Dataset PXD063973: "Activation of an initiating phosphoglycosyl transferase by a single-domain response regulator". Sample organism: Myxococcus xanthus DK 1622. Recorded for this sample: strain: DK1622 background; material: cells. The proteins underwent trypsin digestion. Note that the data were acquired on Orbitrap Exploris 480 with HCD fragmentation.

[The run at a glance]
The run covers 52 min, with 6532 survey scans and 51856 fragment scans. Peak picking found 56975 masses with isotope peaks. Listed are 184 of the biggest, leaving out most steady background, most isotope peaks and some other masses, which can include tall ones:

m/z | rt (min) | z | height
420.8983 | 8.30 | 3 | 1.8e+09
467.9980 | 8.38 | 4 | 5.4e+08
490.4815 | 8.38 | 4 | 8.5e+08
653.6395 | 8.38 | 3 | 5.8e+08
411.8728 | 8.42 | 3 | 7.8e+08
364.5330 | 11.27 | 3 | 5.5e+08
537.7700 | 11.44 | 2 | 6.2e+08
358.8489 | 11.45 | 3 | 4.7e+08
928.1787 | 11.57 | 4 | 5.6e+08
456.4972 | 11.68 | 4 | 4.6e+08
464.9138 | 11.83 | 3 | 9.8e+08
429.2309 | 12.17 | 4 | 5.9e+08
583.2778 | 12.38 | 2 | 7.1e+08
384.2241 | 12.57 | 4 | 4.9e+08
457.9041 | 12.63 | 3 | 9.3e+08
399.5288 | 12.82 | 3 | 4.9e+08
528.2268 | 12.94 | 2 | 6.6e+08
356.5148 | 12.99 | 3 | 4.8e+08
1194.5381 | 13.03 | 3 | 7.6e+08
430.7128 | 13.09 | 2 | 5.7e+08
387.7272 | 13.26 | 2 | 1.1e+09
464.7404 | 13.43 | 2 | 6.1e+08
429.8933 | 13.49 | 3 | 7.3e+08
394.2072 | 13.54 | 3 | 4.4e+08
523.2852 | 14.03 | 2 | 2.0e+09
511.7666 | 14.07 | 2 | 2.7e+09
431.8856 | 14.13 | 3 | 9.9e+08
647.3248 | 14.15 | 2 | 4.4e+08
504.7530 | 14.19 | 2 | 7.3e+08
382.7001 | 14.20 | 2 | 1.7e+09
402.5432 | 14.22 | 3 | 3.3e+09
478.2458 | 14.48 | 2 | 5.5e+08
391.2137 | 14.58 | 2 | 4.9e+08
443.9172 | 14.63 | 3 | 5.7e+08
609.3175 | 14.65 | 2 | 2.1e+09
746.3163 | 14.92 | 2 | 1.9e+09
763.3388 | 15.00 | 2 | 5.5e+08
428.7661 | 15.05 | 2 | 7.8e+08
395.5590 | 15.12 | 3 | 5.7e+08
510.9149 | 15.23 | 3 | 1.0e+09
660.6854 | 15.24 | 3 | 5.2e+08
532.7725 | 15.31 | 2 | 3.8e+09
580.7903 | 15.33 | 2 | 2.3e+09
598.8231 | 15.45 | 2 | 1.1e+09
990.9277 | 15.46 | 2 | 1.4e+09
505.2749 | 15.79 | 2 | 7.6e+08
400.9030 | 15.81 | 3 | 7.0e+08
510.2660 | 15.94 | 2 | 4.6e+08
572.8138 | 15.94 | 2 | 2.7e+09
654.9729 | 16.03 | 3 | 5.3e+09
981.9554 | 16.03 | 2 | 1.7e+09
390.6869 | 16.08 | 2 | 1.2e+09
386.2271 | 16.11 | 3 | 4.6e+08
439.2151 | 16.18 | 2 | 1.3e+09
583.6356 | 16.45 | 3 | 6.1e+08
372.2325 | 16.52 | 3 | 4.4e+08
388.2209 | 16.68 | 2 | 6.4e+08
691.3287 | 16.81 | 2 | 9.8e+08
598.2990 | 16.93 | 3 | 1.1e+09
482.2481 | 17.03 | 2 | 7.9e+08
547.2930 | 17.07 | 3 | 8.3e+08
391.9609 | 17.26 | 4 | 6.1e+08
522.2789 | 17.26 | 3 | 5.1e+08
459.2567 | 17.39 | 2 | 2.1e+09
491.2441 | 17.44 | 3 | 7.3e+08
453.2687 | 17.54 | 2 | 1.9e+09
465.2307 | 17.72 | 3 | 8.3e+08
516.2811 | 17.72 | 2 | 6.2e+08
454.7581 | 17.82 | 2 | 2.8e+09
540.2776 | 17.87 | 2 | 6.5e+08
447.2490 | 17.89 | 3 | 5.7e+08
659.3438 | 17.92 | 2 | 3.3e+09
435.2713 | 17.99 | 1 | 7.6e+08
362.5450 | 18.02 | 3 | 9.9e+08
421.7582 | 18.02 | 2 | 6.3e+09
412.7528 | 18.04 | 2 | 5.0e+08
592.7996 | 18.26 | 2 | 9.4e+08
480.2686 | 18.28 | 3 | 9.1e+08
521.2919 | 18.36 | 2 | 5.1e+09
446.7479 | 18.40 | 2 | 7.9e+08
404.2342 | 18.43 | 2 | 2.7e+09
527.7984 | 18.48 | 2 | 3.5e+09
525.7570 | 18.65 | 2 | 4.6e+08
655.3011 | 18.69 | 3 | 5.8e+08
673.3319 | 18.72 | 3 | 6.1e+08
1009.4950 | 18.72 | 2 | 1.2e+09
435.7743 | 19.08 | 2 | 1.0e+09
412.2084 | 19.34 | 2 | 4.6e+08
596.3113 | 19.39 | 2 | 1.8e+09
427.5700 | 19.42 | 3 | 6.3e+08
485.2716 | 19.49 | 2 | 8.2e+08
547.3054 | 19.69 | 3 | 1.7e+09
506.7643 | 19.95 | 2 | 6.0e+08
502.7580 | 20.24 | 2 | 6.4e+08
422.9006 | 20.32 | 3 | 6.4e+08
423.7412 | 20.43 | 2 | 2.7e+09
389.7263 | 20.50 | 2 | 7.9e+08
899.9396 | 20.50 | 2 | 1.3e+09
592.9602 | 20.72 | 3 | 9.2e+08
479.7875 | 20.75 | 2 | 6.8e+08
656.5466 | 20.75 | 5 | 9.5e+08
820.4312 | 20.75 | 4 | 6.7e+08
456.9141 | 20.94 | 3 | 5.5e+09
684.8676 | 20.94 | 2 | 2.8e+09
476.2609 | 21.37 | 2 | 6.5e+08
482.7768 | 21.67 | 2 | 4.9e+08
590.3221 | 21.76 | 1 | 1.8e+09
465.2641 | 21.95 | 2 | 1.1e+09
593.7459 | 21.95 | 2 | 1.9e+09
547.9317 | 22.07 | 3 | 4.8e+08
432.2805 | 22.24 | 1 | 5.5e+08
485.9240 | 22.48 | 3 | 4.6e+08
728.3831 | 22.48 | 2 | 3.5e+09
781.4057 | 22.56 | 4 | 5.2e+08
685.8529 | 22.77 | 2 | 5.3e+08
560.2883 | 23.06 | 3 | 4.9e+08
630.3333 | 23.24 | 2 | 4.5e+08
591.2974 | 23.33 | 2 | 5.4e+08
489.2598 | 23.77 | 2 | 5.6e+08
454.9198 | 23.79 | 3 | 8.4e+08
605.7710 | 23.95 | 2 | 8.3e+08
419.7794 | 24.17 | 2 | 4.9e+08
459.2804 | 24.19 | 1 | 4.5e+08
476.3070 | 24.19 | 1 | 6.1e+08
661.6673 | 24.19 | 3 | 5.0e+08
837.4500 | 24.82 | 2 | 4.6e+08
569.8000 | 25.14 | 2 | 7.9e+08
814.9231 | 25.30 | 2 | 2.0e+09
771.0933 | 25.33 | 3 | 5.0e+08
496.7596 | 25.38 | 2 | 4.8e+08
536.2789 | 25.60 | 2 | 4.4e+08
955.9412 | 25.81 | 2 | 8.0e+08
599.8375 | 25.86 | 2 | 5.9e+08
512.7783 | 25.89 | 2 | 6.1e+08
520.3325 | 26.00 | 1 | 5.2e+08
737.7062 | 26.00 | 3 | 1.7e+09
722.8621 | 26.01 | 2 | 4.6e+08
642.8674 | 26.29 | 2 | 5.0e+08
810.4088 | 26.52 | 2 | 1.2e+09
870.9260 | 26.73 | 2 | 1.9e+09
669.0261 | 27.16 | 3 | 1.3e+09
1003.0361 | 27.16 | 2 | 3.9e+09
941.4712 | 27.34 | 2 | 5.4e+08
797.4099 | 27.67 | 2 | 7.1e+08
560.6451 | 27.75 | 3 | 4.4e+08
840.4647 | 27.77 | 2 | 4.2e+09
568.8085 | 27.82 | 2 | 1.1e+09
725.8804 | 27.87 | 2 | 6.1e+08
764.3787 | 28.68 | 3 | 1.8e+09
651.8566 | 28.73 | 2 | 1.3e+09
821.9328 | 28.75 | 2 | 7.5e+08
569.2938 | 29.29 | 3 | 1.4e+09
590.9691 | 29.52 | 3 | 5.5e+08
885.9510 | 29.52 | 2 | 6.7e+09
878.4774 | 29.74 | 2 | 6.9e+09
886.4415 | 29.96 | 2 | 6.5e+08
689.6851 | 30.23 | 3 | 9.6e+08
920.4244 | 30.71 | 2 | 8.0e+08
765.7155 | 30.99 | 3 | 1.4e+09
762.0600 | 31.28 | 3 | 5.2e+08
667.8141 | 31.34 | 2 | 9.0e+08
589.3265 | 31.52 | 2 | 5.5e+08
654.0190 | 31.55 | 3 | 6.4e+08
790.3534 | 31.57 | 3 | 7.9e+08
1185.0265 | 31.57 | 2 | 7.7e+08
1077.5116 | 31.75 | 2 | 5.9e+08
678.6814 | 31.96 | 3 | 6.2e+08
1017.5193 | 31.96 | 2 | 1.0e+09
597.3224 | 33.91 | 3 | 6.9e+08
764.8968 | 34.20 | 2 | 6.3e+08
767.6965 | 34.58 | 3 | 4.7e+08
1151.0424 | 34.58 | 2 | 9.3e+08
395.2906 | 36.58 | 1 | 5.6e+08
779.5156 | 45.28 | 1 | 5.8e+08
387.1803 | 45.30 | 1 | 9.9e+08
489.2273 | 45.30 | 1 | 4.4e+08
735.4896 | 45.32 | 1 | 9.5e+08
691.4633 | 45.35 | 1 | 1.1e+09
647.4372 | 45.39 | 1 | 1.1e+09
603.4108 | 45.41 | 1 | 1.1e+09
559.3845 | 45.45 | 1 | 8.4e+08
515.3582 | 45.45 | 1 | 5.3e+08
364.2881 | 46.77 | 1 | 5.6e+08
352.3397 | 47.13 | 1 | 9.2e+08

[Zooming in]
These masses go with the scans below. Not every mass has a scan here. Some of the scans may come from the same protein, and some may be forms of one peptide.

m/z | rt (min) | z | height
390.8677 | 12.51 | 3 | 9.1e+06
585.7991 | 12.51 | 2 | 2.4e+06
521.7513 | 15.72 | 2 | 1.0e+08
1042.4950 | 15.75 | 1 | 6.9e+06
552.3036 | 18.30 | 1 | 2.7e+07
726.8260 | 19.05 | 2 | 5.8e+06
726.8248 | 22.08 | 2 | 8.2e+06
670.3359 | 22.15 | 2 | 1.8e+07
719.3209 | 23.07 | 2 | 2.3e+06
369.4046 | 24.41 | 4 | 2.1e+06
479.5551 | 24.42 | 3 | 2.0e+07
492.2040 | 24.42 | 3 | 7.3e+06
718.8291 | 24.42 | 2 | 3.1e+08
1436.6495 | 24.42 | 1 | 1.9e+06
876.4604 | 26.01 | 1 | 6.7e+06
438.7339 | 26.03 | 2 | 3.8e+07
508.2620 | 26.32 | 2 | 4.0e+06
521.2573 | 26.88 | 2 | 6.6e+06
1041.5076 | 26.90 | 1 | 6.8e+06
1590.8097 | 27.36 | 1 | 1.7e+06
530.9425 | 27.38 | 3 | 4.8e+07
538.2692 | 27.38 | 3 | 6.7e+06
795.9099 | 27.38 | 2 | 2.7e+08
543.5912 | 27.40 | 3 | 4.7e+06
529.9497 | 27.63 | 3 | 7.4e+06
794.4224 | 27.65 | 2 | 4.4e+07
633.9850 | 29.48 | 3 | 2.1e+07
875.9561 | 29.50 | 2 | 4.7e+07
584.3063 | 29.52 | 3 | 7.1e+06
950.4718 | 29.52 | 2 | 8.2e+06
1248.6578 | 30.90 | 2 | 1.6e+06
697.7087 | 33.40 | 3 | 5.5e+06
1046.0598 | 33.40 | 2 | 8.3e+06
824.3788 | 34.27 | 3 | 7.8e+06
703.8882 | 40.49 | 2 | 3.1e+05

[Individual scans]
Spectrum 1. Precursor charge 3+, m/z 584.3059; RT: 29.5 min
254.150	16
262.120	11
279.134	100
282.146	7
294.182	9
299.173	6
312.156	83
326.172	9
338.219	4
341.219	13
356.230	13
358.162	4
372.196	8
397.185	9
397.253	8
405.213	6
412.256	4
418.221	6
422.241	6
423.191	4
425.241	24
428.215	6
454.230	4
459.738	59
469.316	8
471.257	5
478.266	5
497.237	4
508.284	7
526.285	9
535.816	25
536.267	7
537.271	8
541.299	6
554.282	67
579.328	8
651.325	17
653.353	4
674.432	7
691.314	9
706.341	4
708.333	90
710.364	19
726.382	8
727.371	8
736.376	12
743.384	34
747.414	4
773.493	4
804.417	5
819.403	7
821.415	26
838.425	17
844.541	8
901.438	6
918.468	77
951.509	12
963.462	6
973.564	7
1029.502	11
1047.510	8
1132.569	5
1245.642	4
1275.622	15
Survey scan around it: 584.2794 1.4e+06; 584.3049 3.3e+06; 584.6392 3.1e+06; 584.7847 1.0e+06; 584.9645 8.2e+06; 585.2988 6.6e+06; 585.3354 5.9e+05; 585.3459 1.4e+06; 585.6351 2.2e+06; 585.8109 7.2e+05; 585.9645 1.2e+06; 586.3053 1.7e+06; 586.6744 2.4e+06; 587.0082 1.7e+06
Sequence: INLAEQGYDLNKIPY
Confidence: more likely than not, 70%
Source protein: Mutual gliding-motility protein MglA (mglA, Q1DB04), if the peptide is right
Matched peaks: y2 at 279.134, b3 at 341.219, b7 at 726.382, b5 at 541.299, b4 at 412.256

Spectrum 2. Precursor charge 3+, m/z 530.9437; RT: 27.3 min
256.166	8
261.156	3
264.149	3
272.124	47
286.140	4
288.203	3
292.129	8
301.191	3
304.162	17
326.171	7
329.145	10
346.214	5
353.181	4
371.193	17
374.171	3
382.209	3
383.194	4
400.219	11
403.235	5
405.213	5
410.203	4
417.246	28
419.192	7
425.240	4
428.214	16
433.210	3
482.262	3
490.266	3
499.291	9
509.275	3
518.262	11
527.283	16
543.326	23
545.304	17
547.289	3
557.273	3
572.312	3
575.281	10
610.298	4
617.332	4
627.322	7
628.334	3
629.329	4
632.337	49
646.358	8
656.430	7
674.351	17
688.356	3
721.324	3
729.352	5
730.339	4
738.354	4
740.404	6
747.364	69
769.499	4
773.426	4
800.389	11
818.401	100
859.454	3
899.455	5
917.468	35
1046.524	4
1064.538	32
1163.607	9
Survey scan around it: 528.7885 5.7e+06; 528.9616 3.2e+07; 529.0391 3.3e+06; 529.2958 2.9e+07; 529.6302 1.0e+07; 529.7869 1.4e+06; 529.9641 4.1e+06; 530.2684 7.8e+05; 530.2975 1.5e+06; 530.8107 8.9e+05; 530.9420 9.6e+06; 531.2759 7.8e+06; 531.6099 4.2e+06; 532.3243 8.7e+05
Sequence: GVDGVVFVADSQIER
Confidence: almost certain, 99%
Source protein: Mutual gliding-motility protein MglA (mglA, Q1DB04)
Matched peaks: y7 at 818.401, y6 at 747.364, y5 at 632.337, b3 at 272.124, y8 at 917.468, y9 at 1064.538, y3 at 417.246, int(QIE) at 371.193, b7 at 674.351, y4 at 545.304, y2 at 304.162, b5 at 428.214, b6 at 527.283, y3-NH3 at 400.219, y7-H2O at 800.389, b4 at 329.145, a6 at 499.291, y10 at 1163.607, a7 at 646.358, int(GVV) at 256.166, int(VVF) at 346.214, y6-H2O at 729.352, int(GVVF) at 403.235, y8-H2O at 899.455, y6-NH3 at 730.339, b8 at 773.426, int(VAD) at 286.140, b11 at 1046.524, int(QIE-H2O) at 353.181, b5-H2O at 410.203, y4-H2O 2+ at 264.149, int(FVAD) at 433.210, b6-H2O at 509.275
Further peaks fit a co-eluting peptide: QRVDQLLQYWGGK, charge 3, m/z 530.95; its peaks: y3 at 261.156, y5 at 610.298, b5 at 627.322, y6 at 738.354, b6 at 740.404

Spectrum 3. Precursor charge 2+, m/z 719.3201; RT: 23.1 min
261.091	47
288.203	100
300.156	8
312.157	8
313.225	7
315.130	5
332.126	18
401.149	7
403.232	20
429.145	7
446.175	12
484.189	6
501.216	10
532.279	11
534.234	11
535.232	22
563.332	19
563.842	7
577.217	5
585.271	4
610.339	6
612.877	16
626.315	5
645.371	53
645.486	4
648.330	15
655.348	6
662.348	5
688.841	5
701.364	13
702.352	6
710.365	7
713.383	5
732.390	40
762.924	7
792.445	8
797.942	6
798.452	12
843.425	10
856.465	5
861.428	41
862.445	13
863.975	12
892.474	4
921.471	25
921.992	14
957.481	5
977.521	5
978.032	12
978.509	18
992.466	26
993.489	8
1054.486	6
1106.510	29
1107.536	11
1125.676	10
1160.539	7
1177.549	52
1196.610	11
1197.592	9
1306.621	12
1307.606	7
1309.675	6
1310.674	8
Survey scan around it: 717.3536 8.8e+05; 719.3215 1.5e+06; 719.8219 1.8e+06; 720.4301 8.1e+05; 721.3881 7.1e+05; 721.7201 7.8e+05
Sequence: MEANMESLEN[Deamidated]LR
Confidence: almost certain, 99%
Source protein: Mutual gliding-motility protein MglA (mglA, Q1DB04)
Matched peaks: y2 at 288.203, y10 at 1177.549, b2 at 261.091, y7 at 861.428, y6 at 732.390, y9 at 1106.510, y8 at 992.466, y3 at 403.232, b3 at 332.126, b4 at 446.175, y4 at 532.279, y7-H2O at 843.425, b4-NH3 at 429.145, y10-NH3 at 1160.539, b5 at 577.217, int(EAN) at 315.130

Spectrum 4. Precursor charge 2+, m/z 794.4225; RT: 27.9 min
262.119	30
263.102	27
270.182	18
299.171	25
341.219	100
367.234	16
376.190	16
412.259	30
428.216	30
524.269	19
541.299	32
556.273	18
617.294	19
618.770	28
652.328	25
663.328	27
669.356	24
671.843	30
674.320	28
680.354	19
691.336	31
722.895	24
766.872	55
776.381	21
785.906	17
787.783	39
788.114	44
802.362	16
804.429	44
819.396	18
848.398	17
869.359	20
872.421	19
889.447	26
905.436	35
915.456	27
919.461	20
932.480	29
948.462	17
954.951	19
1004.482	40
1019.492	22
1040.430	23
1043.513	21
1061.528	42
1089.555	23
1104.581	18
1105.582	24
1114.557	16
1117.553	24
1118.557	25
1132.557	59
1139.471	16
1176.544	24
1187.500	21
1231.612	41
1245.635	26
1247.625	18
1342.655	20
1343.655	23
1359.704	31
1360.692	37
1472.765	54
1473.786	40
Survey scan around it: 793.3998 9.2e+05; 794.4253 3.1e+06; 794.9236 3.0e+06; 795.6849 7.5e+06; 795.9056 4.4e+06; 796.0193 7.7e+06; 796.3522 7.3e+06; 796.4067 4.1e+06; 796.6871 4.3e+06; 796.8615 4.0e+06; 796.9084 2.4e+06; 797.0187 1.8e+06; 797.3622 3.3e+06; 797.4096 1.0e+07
Sequence: INLAEQGYDLNKIP
Confidence: almost certain, 99%
Source protein: Mutual gliding-motility protein MglA (mglA, Q1DB04)
Matched peaks: b3 at 341.219, b13 at 1472.765, b11 at 1231.612, b9 at 1004.482, y12 at 1360.692, b5 at 541.299, b12 at 1359.704, b12-NH3 2+ at 671.843, int(NLAE) at 428.216, b4 at 412.259, b8 at 889.447, b6-NH3 at 652.328, b10 isotope at 1118.557, int(NLA) at 299.171, b6 at 669.356, b10 at 1117.553, a10 at 1089.555, b12-NH3 isotope at 1343.655, b12-NH3 at 1342.655, b12 2+ at 680.354, b8-NH3 at 872.421, y9 2+ at 524.269, y11 at 1247.625, p-NH3 2+ at 785.906

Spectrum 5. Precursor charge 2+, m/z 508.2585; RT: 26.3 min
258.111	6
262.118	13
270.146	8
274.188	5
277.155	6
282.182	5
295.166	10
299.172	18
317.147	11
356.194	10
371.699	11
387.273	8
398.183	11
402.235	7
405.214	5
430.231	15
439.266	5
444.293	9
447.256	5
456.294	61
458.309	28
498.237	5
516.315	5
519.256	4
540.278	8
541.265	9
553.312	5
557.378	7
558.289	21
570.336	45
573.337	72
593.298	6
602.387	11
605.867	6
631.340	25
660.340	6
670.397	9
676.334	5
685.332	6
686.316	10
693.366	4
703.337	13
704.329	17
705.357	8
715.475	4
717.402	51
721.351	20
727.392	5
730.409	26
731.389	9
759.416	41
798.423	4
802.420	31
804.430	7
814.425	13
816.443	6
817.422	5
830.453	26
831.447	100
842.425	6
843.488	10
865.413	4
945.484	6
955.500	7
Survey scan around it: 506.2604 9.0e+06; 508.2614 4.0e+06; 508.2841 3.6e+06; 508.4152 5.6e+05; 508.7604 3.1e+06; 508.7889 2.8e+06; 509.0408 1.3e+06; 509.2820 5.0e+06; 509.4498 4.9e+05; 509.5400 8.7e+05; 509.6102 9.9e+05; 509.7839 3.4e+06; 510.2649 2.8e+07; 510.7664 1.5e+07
Sequence: TTNLQYIY
Confidence: about even, 55%
Source protein: Mutual gliding-motility protein MglA (mglA, Q1DB04), if the peptide is right
Matched peaks: b5 at 558.289, b6 at 721.351, b6-NH3 at 704.329, b4 at 430.231, b6-H2O at 703.337, b3 at 317.147, y2 at 295.166, b5-NH3 at 541.265, b5-H2O at 540.278, a4 at 402.235, y2-H2O at 277.155

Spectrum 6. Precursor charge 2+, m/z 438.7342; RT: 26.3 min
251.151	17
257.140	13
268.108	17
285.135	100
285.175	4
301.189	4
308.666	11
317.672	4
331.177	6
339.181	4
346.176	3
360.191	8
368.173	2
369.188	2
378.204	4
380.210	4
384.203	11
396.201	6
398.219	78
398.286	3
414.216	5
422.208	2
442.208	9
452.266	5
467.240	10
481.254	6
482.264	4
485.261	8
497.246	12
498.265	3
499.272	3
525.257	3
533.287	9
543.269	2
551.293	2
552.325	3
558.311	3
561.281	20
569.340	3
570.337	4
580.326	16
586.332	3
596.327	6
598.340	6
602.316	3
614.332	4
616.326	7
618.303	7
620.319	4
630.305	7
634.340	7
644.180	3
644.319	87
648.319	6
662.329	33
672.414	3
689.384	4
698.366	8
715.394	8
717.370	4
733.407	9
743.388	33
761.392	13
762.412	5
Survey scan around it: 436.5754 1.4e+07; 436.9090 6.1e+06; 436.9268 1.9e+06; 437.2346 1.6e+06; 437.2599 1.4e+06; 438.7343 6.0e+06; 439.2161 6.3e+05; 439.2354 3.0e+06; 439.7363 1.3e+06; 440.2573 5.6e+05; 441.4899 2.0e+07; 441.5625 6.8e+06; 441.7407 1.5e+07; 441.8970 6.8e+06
Sequence: FHLYTVP
Confidence: highly likely, 90%
Source protein: Mutual gliding-motility protein MglA (mglA, Q1DB04)
Matched peaks: b2 at 285.135, b5-H2O at 644.319, b3 at 398.219, b5 at 662.329, b6-H2O at 743.388, b4 at 561.281, int(HL) at 251.151, a2 at 257.140, b6 at 761.392, a6 at 733.407, a4 at 533.287, int(LYT-H2O) at 360.191, int(HLY) at 414.216, int(LYT) at 378.204, b3-H2O at 380.210, b4-H2O at 543.269

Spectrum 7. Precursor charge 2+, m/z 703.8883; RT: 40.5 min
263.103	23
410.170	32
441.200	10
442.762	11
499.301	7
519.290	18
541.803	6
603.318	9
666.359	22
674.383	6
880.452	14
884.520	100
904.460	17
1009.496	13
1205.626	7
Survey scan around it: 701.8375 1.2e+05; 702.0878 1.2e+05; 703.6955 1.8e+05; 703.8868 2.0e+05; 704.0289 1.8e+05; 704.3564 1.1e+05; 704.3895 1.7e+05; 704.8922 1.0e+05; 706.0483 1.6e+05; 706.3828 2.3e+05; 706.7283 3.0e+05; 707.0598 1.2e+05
Sequence: FDFLPLSLGEIR
Confidence: highly likely, 85%
Source protein: Mutual gliding-motility protein MglA (mglA, Q1DB04)
Matched peaks: y8 at 884.520, b3 at 410.170, b2 at 263.103, y8 2+ at 442.762, y9 2+ at 499.301, y6 at 674.383

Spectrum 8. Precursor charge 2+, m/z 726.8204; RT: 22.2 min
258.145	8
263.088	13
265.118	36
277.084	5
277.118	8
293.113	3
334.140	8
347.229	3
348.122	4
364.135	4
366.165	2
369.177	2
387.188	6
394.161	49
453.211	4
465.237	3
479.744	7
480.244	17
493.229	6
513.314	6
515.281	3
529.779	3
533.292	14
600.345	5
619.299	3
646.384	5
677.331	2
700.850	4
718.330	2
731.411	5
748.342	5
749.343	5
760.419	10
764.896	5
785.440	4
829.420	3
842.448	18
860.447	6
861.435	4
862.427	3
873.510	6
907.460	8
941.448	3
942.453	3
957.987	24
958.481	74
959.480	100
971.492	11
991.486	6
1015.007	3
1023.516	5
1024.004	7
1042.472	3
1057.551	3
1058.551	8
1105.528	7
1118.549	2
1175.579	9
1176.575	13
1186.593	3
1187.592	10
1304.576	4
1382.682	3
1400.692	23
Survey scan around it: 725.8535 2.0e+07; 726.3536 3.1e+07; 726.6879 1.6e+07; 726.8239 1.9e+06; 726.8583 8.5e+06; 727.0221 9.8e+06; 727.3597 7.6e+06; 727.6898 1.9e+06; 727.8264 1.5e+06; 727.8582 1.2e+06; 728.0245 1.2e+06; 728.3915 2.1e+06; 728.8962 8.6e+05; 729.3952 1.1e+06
Sequence: M[Oxidation]EANMESLENLR
Confidence: highly likely, 90%
Source protein: Mutual gliding-motility protein MglA (mglA, Q1DB04)
Matched peaks: y7-H2O at 842.448, y10 at 1176.575, y9 at 1105.528, y7 at 860.447, y8 at 991.486, b2 at 277.084, y6 at 731.411, b3 at 348.122
Further peaks fit a co-eluting peptide: MMTGVEKPDEGELNIGETVK, charge 3, m/z 726.35; its peaks: b2 at 263.088, y3 at 347.229, b3 at 364.135, y5 at 533.292, y7 at 760.419, y13 at 1400.692

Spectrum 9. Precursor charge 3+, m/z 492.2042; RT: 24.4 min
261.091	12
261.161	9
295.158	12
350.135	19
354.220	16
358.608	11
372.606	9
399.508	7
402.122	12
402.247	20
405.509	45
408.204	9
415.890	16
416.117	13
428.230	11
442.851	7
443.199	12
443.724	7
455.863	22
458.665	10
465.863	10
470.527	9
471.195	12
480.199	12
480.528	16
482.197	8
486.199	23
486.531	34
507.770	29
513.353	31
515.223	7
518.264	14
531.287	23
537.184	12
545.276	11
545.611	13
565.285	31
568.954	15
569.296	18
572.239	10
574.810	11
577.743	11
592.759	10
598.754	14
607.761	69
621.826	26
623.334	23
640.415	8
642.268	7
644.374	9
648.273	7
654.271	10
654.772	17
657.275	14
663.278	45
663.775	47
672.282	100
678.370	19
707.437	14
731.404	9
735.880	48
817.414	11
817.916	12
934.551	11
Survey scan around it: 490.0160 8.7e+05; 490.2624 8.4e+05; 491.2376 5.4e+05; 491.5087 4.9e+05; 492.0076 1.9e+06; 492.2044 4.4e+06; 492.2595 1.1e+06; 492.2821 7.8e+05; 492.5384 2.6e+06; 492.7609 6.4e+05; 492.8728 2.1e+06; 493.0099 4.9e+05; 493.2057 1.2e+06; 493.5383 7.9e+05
Sequence: MEANMESLENLR + a calcium ion in place of two protons (+37.947 Da) (site open)
Confidence: highly likely, 90%
Source protein: Mutual gliding-motility protein MglA (mglA, Q1DB04)
Matched peaks: y11 2+ at 672.282, y10 2+ at 607.761, y11-NH3 2+ at 663.775, y10 3+ at 405.509, y11-H2O 2+ at 663.278, p-NH3 3+ at 486.531, y4 at 531.287, p-H2O 3+ at 486.199, y3 at 402.247, y10-H2O 2+ at 598.754, b2 at 261.091, y9 2+ at 572.239, y5 at 644.374, y6 at 731.404, y8 2+ at 515.223

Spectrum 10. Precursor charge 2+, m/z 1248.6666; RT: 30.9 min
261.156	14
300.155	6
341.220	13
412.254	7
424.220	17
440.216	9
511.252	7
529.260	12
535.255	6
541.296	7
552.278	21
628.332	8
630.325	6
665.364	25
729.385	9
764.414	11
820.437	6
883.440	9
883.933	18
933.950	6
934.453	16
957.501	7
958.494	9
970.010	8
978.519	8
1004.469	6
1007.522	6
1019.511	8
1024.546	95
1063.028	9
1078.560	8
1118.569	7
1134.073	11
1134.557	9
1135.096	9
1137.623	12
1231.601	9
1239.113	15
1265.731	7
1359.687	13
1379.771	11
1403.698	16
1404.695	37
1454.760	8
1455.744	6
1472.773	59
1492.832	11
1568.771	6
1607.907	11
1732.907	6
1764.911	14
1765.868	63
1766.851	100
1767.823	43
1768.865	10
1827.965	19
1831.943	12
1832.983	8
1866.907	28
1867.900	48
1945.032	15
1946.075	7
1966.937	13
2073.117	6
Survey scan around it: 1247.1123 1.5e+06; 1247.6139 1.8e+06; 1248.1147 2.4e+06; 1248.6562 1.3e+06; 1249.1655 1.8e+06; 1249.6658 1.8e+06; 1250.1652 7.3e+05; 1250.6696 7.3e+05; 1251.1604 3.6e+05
Compared with scan 4, the neutral mass is about 908.49 Da heavier. Recurring here: that scan's b3, b4, b5, b9, b11, b12 and b13. Shifted by that mass, divided by the ion's charge: that scan's y9 2+ to 978.519 (y16 2+ here).
Sequence: INLAEQGYDLNKIPYVIQYNK
Confidence: highly likely, 90%
Source protein: Mutual gliding-motility protein MglA (mglA, Q1DB04)
Matched peaks: y8 at 1024.546, b13 at 1472.773, y5 at 665.364, y4 at 552.278, y15 at 1827.965, y3 at 424.220, b17 at 1945.032, y2 at 261.156, b3 at 341.220, b12 at 1359.687, y9 at 1137.623, b16 at 1831.943, y12 at 1492.832, y11 at 1379.771, y13 at 1607.907, y19 2+ at 1135.096, b11 at 1231.601, y18 2+ at 1078.560, b13-H2O at 1454.760, y16 2+ at 978.519, y16-NH3 2+ at 970.010, y10 at 1265.731, b5 at 541.296, b4 at 412.254, b19 2+ at 1118.569, b15 at 1732.907, b13-NH3 at 1455.744, b18 at 2073.117, b9 at 1004.469, y4-NH3 at 535.255, y8-NH3 at 1007.522
Further peaks fit a co-eluting peptide: LDAASAVTPTYPYWHQLGFAER, charge 2, m/z 1247.11; its peaks: b3 at 300.155, b6 at 529.260, b7 at 628.332, y7 at 820.437

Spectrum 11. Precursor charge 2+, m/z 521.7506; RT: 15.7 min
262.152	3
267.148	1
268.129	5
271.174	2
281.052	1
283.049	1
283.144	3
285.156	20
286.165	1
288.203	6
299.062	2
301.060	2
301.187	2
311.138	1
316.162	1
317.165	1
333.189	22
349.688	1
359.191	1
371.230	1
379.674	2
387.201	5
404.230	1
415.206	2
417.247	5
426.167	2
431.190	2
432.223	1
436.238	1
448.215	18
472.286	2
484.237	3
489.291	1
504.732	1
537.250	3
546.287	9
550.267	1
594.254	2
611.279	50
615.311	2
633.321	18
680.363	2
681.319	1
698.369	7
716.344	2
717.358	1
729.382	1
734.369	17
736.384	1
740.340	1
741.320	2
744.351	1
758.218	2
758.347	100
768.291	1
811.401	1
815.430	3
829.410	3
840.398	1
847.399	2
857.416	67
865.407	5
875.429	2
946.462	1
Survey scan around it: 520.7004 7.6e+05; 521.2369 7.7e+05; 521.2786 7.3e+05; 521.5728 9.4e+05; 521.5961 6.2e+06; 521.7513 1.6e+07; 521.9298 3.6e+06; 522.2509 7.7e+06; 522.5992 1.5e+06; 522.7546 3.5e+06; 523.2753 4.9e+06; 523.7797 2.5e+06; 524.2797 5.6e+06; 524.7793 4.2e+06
Sequence: GQVFYDASR
Confidence: almost certain, 99%
Source protein: Mutual gliding-motility protein MglA (mglA, Q1DB04)
Matched peaks: y6 at 758.347, y7 at 857.416, y5 at 611.279, y3 at 333.189, b3 at 285.156, y4 at 448.215, b3-NH3 at 268.129, y8-H2O 2+ at 484.237, y2 at 262.152, int(FY-CO) at 283.144, int(FYD) at 426.167, y6-NH3 at 741.320, y6 2+ at 379.674, y4-NH3 at 431.190, y5-NH3 at 594.254, int(FY) at 311.138, y6-H2O at 740.340, y3-NH3 at 316.162, b4 at 432.223, b3-H2O at 267.148, a4 at 404.230

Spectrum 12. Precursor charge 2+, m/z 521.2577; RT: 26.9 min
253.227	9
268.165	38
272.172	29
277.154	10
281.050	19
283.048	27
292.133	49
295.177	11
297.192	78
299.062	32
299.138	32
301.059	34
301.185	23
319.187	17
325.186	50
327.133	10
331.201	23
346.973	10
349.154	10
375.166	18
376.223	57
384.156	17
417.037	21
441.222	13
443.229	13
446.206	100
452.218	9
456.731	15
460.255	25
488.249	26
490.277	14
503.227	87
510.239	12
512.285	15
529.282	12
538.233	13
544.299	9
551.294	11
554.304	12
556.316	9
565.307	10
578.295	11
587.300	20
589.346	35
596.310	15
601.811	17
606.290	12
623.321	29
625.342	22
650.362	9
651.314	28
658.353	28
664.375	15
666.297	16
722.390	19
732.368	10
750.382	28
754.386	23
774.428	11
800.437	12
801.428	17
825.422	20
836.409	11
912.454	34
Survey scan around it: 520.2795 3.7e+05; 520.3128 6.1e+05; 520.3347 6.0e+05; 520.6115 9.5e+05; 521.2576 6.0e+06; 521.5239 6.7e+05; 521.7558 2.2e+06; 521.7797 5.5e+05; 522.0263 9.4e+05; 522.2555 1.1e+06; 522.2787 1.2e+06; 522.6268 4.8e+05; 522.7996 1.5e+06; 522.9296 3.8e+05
Sequence: IVYYGPGLC[Carbamidomethyl]
Confidence: almost certain, 98%
Source protein: Mutual gliding-motility protein MglA (mglA, Q1DB04)
Matched peaks: y4 at 446.206, y5 at 503.227, b3 at 376.223, int(GPGL) at 325.186, y2 at 292.133, int(PGL) at 268.165, b7 at 750.382, a7 at 722.390, int(YGPG) at 375.166, int(YYG) at 384.156, y6 at 666.297, b5 at 596.310, b5-H2O at 578.295, b7-H2O at 732.368, y3 at 349.154

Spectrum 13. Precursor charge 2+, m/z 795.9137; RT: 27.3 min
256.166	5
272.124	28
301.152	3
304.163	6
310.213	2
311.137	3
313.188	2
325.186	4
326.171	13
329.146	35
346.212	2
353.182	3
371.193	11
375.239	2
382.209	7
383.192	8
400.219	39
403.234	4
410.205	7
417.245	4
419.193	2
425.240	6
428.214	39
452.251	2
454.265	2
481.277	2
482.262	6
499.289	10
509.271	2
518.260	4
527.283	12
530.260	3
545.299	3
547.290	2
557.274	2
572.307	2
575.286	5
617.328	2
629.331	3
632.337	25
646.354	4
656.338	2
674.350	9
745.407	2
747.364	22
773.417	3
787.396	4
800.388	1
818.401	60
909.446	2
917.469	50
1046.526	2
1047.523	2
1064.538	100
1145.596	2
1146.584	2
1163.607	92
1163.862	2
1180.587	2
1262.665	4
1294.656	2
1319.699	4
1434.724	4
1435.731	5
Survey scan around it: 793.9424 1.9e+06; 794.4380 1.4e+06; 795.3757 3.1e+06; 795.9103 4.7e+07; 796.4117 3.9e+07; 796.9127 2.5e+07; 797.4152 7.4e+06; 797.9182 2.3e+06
Same neutral mass as scan 2, at another charge and at about the same time. Recurring here: that scan's y3, y4, y5, y6, y7, y8, y9 and y10.
Sequence: GVDGVVFVADSQIER
Confidence: highly likely, 90%
Source protein: Mutual gliding-motility protein MglA (mglA, Q1DB04)
Matched peaks: y9 at 1064.538, y10 at 1163.607, y7 at 818.401, y8 at 917.469, y3-NH3 at 400.219, b5 at 428.214, b4 at 329.146, b3 at 272.124, y5 at 632.337, y6 at 747.364, b6 at 527.283, int(QIE) at 371.193, a6 at 499.289, b7 at 674.350, b5-H2O at 410.205, y2 at 304.163, int(GVV) at 256.166, y13 isotope at 1435.731, y13 at 1434.724, y11 at 1262.665, int(GVVF) at 403.234, a7 at 646.354, y12 at 1319.699, y3 at 417.245, p-NH3 2+ at 787.396, b4-H2O at 311.137, y4 at 545.299, b8 at 773.417, a4 at 301.152, int(QIE-H2O) at 353.182, b6-H2O at 509.271, b7-H2O at 656.338, y10-H2O at 1145.596, y10-NH3 at 1146.584, int(VVF) at 346.212, y7-H2O at 800.388

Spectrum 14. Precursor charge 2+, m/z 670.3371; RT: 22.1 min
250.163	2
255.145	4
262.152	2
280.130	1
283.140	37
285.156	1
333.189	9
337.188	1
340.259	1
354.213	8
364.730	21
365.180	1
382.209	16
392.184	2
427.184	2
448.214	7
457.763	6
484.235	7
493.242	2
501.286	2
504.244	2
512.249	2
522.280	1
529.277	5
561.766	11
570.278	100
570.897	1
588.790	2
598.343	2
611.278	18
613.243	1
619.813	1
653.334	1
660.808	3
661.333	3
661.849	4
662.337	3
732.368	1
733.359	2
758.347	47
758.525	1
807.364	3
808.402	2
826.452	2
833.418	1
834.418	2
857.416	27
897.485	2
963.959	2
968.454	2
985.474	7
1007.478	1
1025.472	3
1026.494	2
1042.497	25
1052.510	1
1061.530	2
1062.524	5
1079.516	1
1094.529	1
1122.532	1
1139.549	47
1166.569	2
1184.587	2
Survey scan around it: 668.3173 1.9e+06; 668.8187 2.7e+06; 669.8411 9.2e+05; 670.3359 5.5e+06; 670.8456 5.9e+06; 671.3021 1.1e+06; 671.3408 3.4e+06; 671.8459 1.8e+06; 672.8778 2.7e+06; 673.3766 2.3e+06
Against scan 11, this peptide measures about 297.17 Da heavier. Recurring here: that scan's y2, y3, y4, y5, y6 and y7.
Sequence: TVPGQVFYDASR
Confidence: almost certain, 99%
Source protein: Mutual gliding-motility protein MglA (mglA, Q1DB04)
Matched peaks: y10 2+ at 570.278, y6 at 758.347, y10 at 1139.549, int(PGQ) at 283.140, y7 at 857.416, y9 at 1042.497, y5 at 611.278, int(VPGQ) at 382.209, y10-NH3 2+ at 561.766, y3 at 333.189, y4 at 448.214, y8 at 985.474, y8-H2O 2+ at 484.235, int(PGQVF) at 529.277, p-H2O 2+ at 661.333, y9-NH3 at 1025.472, y8 2+ at 493.242, y2 at 262.152, y8-NH3 at 968.454, b9 at 1007.478, int(GQV) at 285.156, y10-NH3 at 1122.532, y11 2+ at 619.813, b4-H2O at 337.188

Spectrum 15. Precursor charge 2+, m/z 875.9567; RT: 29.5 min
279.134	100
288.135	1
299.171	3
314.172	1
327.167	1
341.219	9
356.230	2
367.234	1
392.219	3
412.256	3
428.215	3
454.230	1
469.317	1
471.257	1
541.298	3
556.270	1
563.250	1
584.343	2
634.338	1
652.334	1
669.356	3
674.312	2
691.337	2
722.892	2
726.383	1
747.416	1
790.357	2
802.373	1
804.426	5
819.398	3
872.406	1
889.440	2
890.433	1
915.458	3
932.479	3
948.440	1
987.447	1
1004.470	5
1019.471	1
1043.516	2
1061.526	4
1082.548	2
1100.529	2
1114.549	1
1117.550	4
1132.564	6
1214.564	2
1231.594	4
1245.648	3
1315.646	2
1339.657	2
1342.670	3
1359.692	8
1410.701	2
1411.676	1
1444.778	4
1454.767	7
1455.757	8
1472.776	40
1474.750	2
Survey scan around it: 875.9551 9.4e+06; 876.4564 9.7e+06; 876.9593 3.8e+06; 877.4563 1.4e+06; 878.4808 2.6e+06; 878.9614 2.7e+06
Compared with scan 4, this peptide measures about 163.07 Da heavier. The peaks in common include that scan's b5, b6, b8, b9, b10, b11, b12 and b13. Shifted by that mass: that scan's y11 to 1410.701 (y12 here).
Sequence: INLAEQGYDLNKIPY
Confidence: almost certain, 99%
Source protein: Mutual gliding-motility protein MglA (mglA, Q1DB04)
Matched peaks: y2 at 279.134, b13 at 1472.776, b3 at 341.219, b12 at 1359.692, b13-NH3 at 1455.757, b13-H2O at 1454.767, b9 at 1004.470, b10 at 1117.550, a13 at 1444.778, b11 at 1231.594, b6 at 669.356, b12-NH3 at 1342.670, int(NLAE) at 428.215, b4 at 412.256, b5 at 541.298, int(NLA) at 299.171, y3 at 392.219, b8 at 889.440, int(LNK) at 356.230, y12 at 1410.701, y9 at 1082.548, y11 at 1339.657, b11-NH3 at 1214.564, b10-NH3 at 1100.529, b8-NH3 at 872.406, b7 at 726.383, int(DLNK) at 471.257, int(LNKI) at 469.317, b9-NH3 at 987.447, int(LAE) at 314.172, b6-NH3 at 652.334

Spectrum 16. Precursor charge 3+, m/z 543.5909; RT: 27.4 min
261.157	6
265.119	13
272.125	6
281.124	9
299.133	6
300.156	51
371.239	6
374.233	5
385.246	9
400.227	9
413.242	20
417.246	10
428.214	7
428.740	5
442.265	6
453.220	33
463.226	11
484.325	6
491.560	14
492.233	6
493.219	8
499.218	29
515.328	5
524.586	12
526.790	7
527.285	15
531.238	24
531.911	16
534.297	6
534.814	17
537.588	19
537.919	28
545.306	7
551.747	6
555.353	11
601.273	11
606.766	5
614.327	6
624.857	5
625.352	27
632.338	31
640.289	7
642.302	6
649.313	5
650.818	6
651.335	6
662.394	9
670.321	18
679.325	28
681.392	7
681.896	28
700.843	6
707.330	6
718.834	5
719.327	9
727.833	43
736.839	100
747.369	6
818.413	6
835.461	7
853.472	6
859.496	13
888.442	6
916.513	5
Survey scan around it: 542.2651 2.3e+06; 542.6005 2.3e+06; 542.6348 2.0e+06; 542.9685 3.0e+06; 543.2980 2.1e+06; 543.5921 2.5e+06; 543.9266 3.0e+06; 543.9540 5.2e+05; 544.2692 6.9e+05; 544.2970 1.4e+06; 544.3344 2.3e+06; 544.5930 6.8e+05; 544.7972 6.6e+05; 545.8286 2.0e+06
Sequence: unassigned

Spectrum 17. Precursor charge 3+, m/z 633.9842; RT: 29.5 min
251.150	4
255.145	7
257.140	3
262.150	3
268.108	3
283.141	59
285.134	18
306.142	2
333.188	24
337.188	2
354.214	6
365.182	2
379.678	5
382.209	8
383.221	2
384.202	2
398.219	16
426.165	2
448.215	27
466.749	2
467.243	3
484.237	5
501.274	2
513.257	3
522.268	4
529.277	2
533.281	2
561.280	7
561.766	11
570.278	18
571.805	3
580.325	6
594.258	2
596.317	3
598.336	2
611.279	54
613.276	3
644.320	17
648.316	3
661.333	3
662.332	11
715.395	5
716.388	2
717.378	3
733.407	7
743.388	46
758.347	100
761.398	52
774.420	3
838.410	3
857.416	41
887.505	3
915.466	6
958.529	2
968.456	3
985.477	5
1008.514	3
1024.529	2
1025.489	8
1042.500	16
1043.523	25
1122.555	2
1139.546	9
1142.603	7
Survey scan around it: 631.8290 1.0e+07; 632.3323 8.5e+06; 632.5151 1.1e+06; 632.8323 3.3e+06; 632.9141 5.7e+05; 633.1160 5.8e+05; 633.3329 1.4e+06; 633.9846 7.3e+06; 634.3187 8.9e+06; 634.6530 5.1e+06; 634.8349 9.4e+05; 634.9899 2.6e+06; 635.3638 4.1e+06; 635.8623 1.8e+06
Compared with scan 14, the neutral mass is about 560.27 Da heavier. The peaks in common include scan 14's y4, y5, y6, y7, y8, y9, y10 and y10 2+.
Sequence: FHLYTVPGQVFYDASR
Confidence: almost certain, 99%
Source protein: Mutual gliding-motility protein MglA (mglA, Q1DB04)
Matched peaks: y6 at 758.347, int(PGQ) at 283.141, y5 at 611.279, b6 at 761.398, b6-H2O at 743.388, y7 at 857.416, y4 at 448.215, b9 at 1043.523, y3 at 333.188, b2 at 285.134, y10 2+ at 570.278, b5-H2O at 644.320, b3 at 398.219, y9 at 1042.500, b5 at 662.332, y10-NH3 2+ at 561.766, y10 at 1139.546, int(VPGQ) at 382.209, b10 at 1142.603, b4 at 561.280, a6 at 733.407, b8 at 915.466, y8-H2O 2+ at 484.237, y8 at 985.477, y6 2+ at 379.678, b9 2+ at 522.268, int(HL) at 251.150, b9-H2O 2+ at 513.257, y2 at 262.150, b10 2+ at 571.805, y12-H2O 2+ at 661.333, y8-NH3 at 968.456, a2 at 257.140, int(PGQVF) at 529.277, y5-NH3 at 594.258, y5 2+ at 306.142, int(FYD) at 426.165

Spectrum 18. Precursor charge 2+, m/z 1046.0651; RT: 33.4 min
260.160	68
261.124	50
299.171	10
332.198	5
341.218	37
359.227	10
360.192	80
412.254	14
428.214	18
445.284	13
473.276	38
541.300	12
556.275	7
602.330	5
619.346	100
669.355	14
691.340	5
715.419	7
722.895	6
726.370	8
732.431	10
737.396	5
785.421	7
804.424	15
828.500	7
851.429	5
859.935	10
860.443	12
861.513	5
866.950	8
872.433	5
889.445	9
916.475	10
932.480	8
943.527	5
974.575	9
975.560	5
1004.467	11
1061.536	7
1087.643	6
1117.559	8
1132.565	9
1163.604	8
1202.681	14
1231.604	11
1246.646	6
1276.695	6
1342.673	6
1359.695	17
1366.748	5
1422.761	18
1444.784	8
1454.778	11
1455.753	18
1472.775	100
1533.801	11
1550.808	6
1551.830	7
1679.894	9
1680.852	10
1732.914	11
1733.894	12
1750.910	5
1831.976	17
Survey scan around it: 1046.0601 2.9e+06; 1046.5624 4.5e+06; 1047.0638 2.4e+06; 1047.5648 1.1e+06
Compared with scan 15, the neutral mass is about 340.22 Da heavier. The peaks in common include scan 15's b6, b7, b8, b9, b10, b11, b12 and b13. Shifted by that mass: scan 15's y2 to 619.346 (y5 here), y3 to 732.431 (y6 here), y9 to 1422.761 (y12 here), y11 to 1679.894 (y14 here), y12 to 1750.910 (y15 here).
Sequence: INLAEQGYDLNKIPYVIQ
Confidence: highly likely, 90%
Source protein: Mutual gliding-motility protein MglA (mglA, Q1DB04)
Matched peaks: b13 at 1472.775, y5 at 619.346, int(PYV) at 360.192, y2 at 260.160, int(PY) at 261.124, int(IPYV) at 473.276, b3 at 341.218, b13-NH3 at 1455.753, int(NLAE) at 428.214, y12 at 1422.761, b16 at 1831.976, b12 at 1359.695, b4 at 412.254, b6 at 669.355, y10 at 1202.681, b5 at 541.300, y15-NH3 at 1733.894, b15 at 1732.914, b13-H2O at 1454.778, b9 at 1004.467, y13-NH3 at 1533.801, b11 at 1231.604, y6 at 732.431, int(NLA) at 299.171, b16 2+ at 916.475, y3 at 359.227, y8 at 974.575, y14 at 1679.894, b8 at 889.445, b7 at 726.370, y16 2+ at 932.480, a13 at 1444.784, b15 2+ at 866.950, b10 at 1117.559, b14 2+ at 785.421, b14-H2O at 1551.830, y9 at 1087.643, b12-NH3 at 1342.673, y13 at 1550.808, y15 at 1750.910, y5-NH3 at 602.330

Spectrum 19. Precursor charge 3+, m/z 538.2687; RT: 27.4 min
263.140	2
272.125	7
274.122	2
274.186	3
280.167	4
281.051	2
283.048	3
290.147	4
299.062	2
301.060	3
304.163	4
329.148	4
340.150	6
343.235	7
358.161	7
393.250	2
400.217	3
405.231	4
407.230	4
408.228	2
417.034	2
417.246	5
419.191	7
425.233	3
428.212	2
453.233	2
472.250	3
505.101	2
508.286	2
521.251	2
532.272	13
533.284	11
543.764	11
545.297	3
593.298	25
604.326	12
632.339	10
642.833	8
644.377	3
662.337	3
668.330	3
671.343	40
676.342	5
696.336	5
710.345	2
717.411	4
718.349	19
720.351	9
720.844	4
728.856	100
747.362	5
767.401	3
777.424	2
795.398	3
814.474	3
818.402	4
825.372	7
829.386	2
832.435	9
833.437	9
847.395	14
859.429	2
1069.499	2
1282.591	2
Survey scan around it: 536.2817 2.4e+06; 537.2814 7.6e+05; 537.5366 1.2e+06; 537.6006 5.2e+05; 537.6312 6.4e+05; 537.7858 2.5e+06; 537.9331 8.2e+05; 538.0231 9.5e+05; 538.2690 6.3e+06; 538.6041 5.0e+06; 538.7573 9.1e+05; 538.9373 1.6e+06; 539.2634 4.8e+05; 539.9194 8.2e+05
Sequence: unassigned

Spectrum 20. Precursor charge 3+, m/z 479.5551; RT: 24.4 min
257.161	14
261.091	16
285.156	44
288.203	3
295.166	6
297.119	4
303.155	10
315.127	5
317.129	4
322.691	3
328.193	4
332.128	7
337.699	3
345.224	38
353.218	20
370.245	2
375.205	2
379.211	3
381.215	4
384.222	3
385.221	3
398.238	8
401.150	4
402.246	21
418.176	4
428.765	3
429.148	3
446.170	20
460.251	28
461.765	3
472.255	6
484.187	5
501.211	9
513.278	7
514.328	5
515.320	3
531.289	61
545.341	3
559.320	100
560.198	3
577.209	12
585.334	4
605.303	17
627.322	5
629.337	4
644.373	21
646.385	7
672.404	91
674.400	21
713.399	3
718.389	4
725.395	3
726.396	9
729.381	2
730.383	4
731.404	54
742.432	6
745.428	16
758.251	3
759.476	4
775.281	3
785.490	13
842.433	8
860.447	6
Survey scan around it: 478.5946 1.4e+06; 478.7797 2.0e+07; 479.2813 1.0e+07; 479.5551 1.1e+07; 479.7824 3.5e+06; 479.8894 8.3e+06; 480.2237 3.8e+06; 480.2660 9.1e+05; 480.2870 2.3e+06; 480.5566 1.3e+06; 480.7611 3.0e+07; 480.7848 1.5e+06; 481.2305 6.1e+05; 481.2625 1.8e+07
Compared with scan 3, the neutral mass is about 0.98 Da lighter. Recurring here: that scan's b2, b3, b4, b5 and y2. Shifted by that mass: that scan's y3 to 402.246, y4 to 531.289, y6 to 731.404, y7 to 860.447.
Sequence: MEANMESLENLR
Confidence: almost certain, 99%
Source protein: Mutual gliding-motility protein MglA (mglA, Q1DB04)
Matched peaks: y4 at 531.289, y6 at 731.404, y3 at 402.246, y5 at 644.373, b4 at 446.170, b2 at 261.091, b5 at 577.209, y7-H2O at 842.433, b3 at 332.128, y4-H2O at 513.278, y7 at 860.447, int(EAN) at 315.127, int(ANM) at 317.129, int(EAN-H2O) at 297.119, a4 at 418.176, y2 at 288.203, b7-H2O at 775.281, y3-NH3 at 385.221, y6-H2O at 713.399, b4-NH3 at 429.148, y5 2+ at 322.691

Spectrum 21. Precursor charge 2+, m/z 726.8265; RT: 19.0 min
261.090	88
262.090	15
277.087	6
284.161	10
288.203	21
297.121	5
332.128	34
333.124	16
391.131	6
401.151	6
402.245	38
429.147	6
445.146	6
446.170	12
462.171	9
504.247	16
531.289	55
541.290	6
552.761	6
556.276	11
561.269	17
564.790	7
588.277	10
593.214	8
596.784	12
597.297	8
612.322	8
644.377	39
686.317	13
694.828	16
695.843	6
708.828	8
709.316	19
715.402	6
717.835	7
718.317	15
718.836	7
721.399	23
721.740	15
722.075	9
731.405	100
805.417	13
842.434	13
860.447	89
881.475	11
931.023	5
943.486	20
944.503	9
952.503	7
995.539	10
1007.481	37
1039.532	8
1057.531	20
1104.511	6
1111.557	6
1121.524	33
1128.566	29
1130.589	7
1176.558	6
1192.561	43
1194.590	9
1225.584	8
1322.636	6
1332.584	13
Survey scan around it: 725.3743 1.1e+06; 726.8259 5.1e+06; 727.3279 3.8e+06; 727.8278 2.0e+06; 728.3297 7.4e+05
Compared with scan 20, this peptide measures about 15.99 Da heavier. The peaks in common include scan 20's b3, b4, y2, y3, y4, y5, y6 and y7.
Sequence: MEANM[Oxidation]ESLENLR
Confidence: almost certain, 99%
Source protein: Mutual gliding-motility protein MglA (mglA, Q1DB04)
Matched peaks: y6 at 731.405, y7 at 860.447, b2 at 261.090, y4 at 531.289, y10 at 1192.561, y5 at 644.377, y3 at 402.245, y8 at 1007.481, b3 at 332.128, y9 at 1121.524, y10-CH4SO at 1128.566, y2 at 288.203, y8-CH4SO at 943.486, y9-CH4SO at 1057.531, y9 2+ at 561.269, y8 2+ at 504.247, p-CH4SO 2+ at 694.828, int(ANM[Oxidation]) at 333.124, p-NH3 2+ at 718.317, y7-H2O at 842.434, b4 at 446.170, y10 2+ at 596.784, y10-NH3 2+ at 588.277, y10-CH4SO 2+ at 564.790, int(M[Oxidation]E) at 277.087, b4-NH3 at 429.147, int(NM[Oxidation]E) at 391.131

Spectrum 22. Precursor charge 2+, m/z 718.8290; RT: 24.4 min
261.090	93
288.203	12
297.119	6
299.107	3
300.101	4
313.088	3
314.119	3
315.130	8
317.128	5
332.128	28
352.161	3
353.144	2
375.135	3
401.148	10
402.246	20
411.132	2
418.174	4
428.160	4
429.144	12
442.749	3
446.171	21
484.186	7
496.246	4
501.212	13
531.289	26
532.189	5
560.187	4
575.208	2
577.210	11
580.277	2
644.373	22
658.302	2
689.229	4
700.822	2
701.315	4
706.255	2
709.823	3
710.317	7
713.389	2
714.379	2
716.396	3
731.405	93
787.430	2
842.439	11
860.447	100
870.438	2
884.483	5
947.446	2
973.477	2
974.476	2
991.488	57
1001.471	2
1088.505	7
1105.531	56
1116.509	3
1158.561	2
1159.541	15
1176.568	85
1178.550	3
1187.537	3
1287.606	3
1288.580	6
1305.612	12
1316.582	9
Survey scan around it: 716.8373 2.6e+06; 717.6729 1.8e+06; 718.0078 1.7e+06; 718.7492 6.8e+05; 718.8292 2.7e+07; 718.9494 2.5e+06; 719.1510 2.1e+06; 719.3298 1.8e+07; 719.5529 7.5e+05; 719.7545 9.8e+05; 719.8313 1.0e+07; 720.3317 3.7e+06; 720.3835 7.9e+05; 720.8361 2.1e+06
The same neutral mass as scan 20, at another charge and at about the same time. The peaks in common include that scan's b4, b5, y2, y3, y4, y5, y6 and y7.
Sequence: MEANMESLENLR
Confidence: almost certain, 99%
Source protein: Mutual gliding-motility protein MglA (mglA, Q1DB04)
Matched peaks: y7 at 860.447, b2 at 261.090, y6 at 731.405, y10 at 1176.568, y8 at 991.488, y9 at 1105.531, b3 at 332.128, y4 at 531.289, y5 at 644.373, b4 at 446.171, y3 at 402.246, y10-NH3 at 1159.541, y11 at 1305.612, b4-NH3 at 429.144, y2 at 288.203, b5 at 577.210, y7-H2O at 842.439, int(EAN) at 315.130, p-NH3 2+ at 710.317, y9-NH3 at 1088.505, int(EAN-H2O) at 297.119, y11-NH3 at 1288.580, int(ANM) at 317.128, b5-NH3 at 560.187, b4-H2O at 428.160, b6-NH3 at 689.229, y8 2+ at 496.246, a4 at 418.174, p-H2O 2+ at 709.823, int(NME) at 375.135, y11-H2O at 1287.606, b3-H2O at 314.119, y8-H2O isotope at 974.476, y6-NH3 at 714.379, y8-H2O at 973.477, y10-H2O at 1158.561, b6 at 706.255, y10-NH3 2+ at 580.277, y6-H2O at 713.389

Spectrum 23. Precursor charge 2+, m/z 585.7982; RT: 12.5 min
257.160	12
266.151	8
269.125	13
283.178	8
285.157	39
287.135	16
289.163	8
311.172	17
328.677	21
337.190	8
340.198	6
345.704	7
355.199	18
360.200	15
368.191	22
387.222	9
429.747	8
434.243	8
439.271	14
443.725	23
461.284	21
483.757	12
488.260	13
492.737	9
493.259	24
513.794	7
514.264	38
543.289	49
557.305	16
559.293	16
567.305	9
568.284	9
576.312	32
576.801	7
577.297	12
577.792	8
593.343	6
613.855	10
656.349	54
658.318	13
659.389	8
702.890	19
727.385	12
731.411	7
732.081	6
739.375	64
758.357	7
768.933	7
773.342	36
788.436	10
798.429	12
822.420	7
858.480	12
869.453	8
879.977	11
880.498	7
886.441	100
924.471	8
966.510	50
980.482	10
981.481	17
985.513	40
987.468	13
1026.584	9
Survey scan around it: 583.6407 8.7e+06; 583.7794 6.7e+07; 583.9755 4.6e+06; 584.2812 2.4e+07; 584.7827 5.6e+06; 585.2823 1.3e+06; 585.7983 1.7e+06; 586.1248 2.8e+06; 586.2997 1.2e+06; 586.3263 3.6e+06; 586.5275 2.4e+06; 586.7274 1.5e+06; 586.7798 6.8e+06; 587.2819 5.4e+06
Against scan 11, this peptide measures about 128.10 Da heavier. Recurring here: scan 11's b3. Shifted by that mass, divided by the ion's charge: scan 11's y3 to 461.284 (y4 here), y4 to 576.312 (y5 here), y5 to 739.375 (y6 here), y6 to 886.441 (y7 here), y6 2+ to 443.725 (y7 2+ here).
Sequence: GQVFYDASRK
Confidence: almost certain, 99%
Source protein: Mutual gliding-motility protein MglA (mglA, Q1DB04)
Matched peaks: y7 at 886.441, y6 at 739.375, y8 at 985.513, b3 at 285.157, y5 at 576.312, y8 2+ at 493.259, y7 2+ at 443.725, y4 at 461.284, a3 at 257.160, p-H2O 2+ at 576.801

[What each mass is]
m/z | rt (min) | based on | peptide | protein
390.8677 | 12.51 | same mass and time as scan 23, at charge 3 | GQVFYDASRK | mglA
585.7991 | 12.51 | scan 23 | GQVFYDASRK | mglA
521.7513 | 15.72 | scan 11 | GQVFYDASR | mglA
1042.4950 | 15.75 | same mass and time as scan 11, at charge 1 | GQVFYDASR | mglA
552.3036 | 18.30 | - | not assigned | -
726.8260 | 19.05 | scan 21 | MEANM[Oxidation]ESLENLR | mglA
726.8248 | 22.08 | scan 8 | M[Oxidation]EANMESLENLR | mglA
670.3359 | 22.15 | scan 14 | TVPGQVFYDASR | mglA
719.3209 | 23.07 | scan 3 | MEANMESLEN[Deamidated]LR | mglA
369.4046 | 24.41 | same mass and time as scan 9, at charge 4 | MEANMESLENLR with a calcium ion in place of two protons (+37.947 Da) (unlocalised) | mglA
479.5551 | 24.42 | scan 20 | MEANMESLENLR | mglA
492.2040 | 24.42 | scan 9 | MEANMESLENLR + a calcium ion in place of two protons (+37.947 Da) (site open) | mglA
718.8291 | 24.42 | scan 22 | MEANMESLENLR | mglA
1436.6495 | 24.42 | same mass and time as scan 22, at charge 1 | MEANMESLENLR | mglA
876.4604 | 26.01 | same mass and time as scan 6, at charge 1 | FHLYTVP | mglA
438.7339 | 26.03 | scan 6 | FHLYTVP | mglA
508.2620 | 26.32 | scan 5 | TTNLQYIY (uncertain) | mglA, if the peptide is right
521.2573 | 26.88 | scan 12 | IVYYGPGLC[Carbamidomethyl] | mglA
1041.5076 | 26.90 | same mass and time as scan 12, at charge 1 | IVYYGPGLC[Carbamidomethyl] | mglA
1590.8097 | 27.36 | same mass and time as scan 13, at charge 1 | GVDGVVFVADSQIER | mglA
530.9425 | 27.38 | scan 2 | GVDGVVFVADSQIER | mglA
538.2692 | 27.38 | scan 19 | not assigned | -
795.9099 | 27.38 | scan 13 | GVDGVVFVADSQIER | mglA
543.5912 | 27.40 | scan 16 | not assigned | -
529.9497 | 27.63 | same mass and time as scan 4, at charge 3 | INLAEQGYDLNKIP | mglA
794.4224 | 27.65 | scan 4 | INLAEQGYDLNKIP | mglA
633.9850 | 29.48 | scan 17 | FHLYTVPGQVFYDASR | mglA
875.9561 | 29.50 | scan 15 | INLAEQGYDLNKIPY | mglA
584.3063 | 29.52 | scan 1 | INLAEQGYDLNKIPY (uncertain) | mglA, if the peptide is right
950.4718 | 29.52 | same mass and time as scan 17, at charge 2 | FHLYTVPGQVFYDASR | mglA
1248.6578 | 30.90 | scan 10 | INLAEQGYDLNKIPYVIQYNK | mglA
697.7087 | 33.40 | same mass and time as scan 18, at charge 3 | INLAEQGYDLNKIPYVIQ | mglA
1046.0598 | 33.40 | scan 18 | INLAEQGYDLNKIPYVIQ | mglA
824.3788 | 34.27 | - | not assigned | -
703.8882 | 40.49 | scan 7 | FDFLPLSLGEIR | mglA

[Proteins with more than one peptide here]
- Scans 2, 3, 4, 6, 7, 8, 9, 10, 11, 12, 13, 14, 15, 17, 18, 20, 21, 22 and 23: 13 peptides of Mutual gliding-motility protein MglA (mglA, Q1DB04). These scans cover residues 15-23, 57-68, 74-90 and 95-142 of its 195 residues. Scans 1 and 5 may belong here too.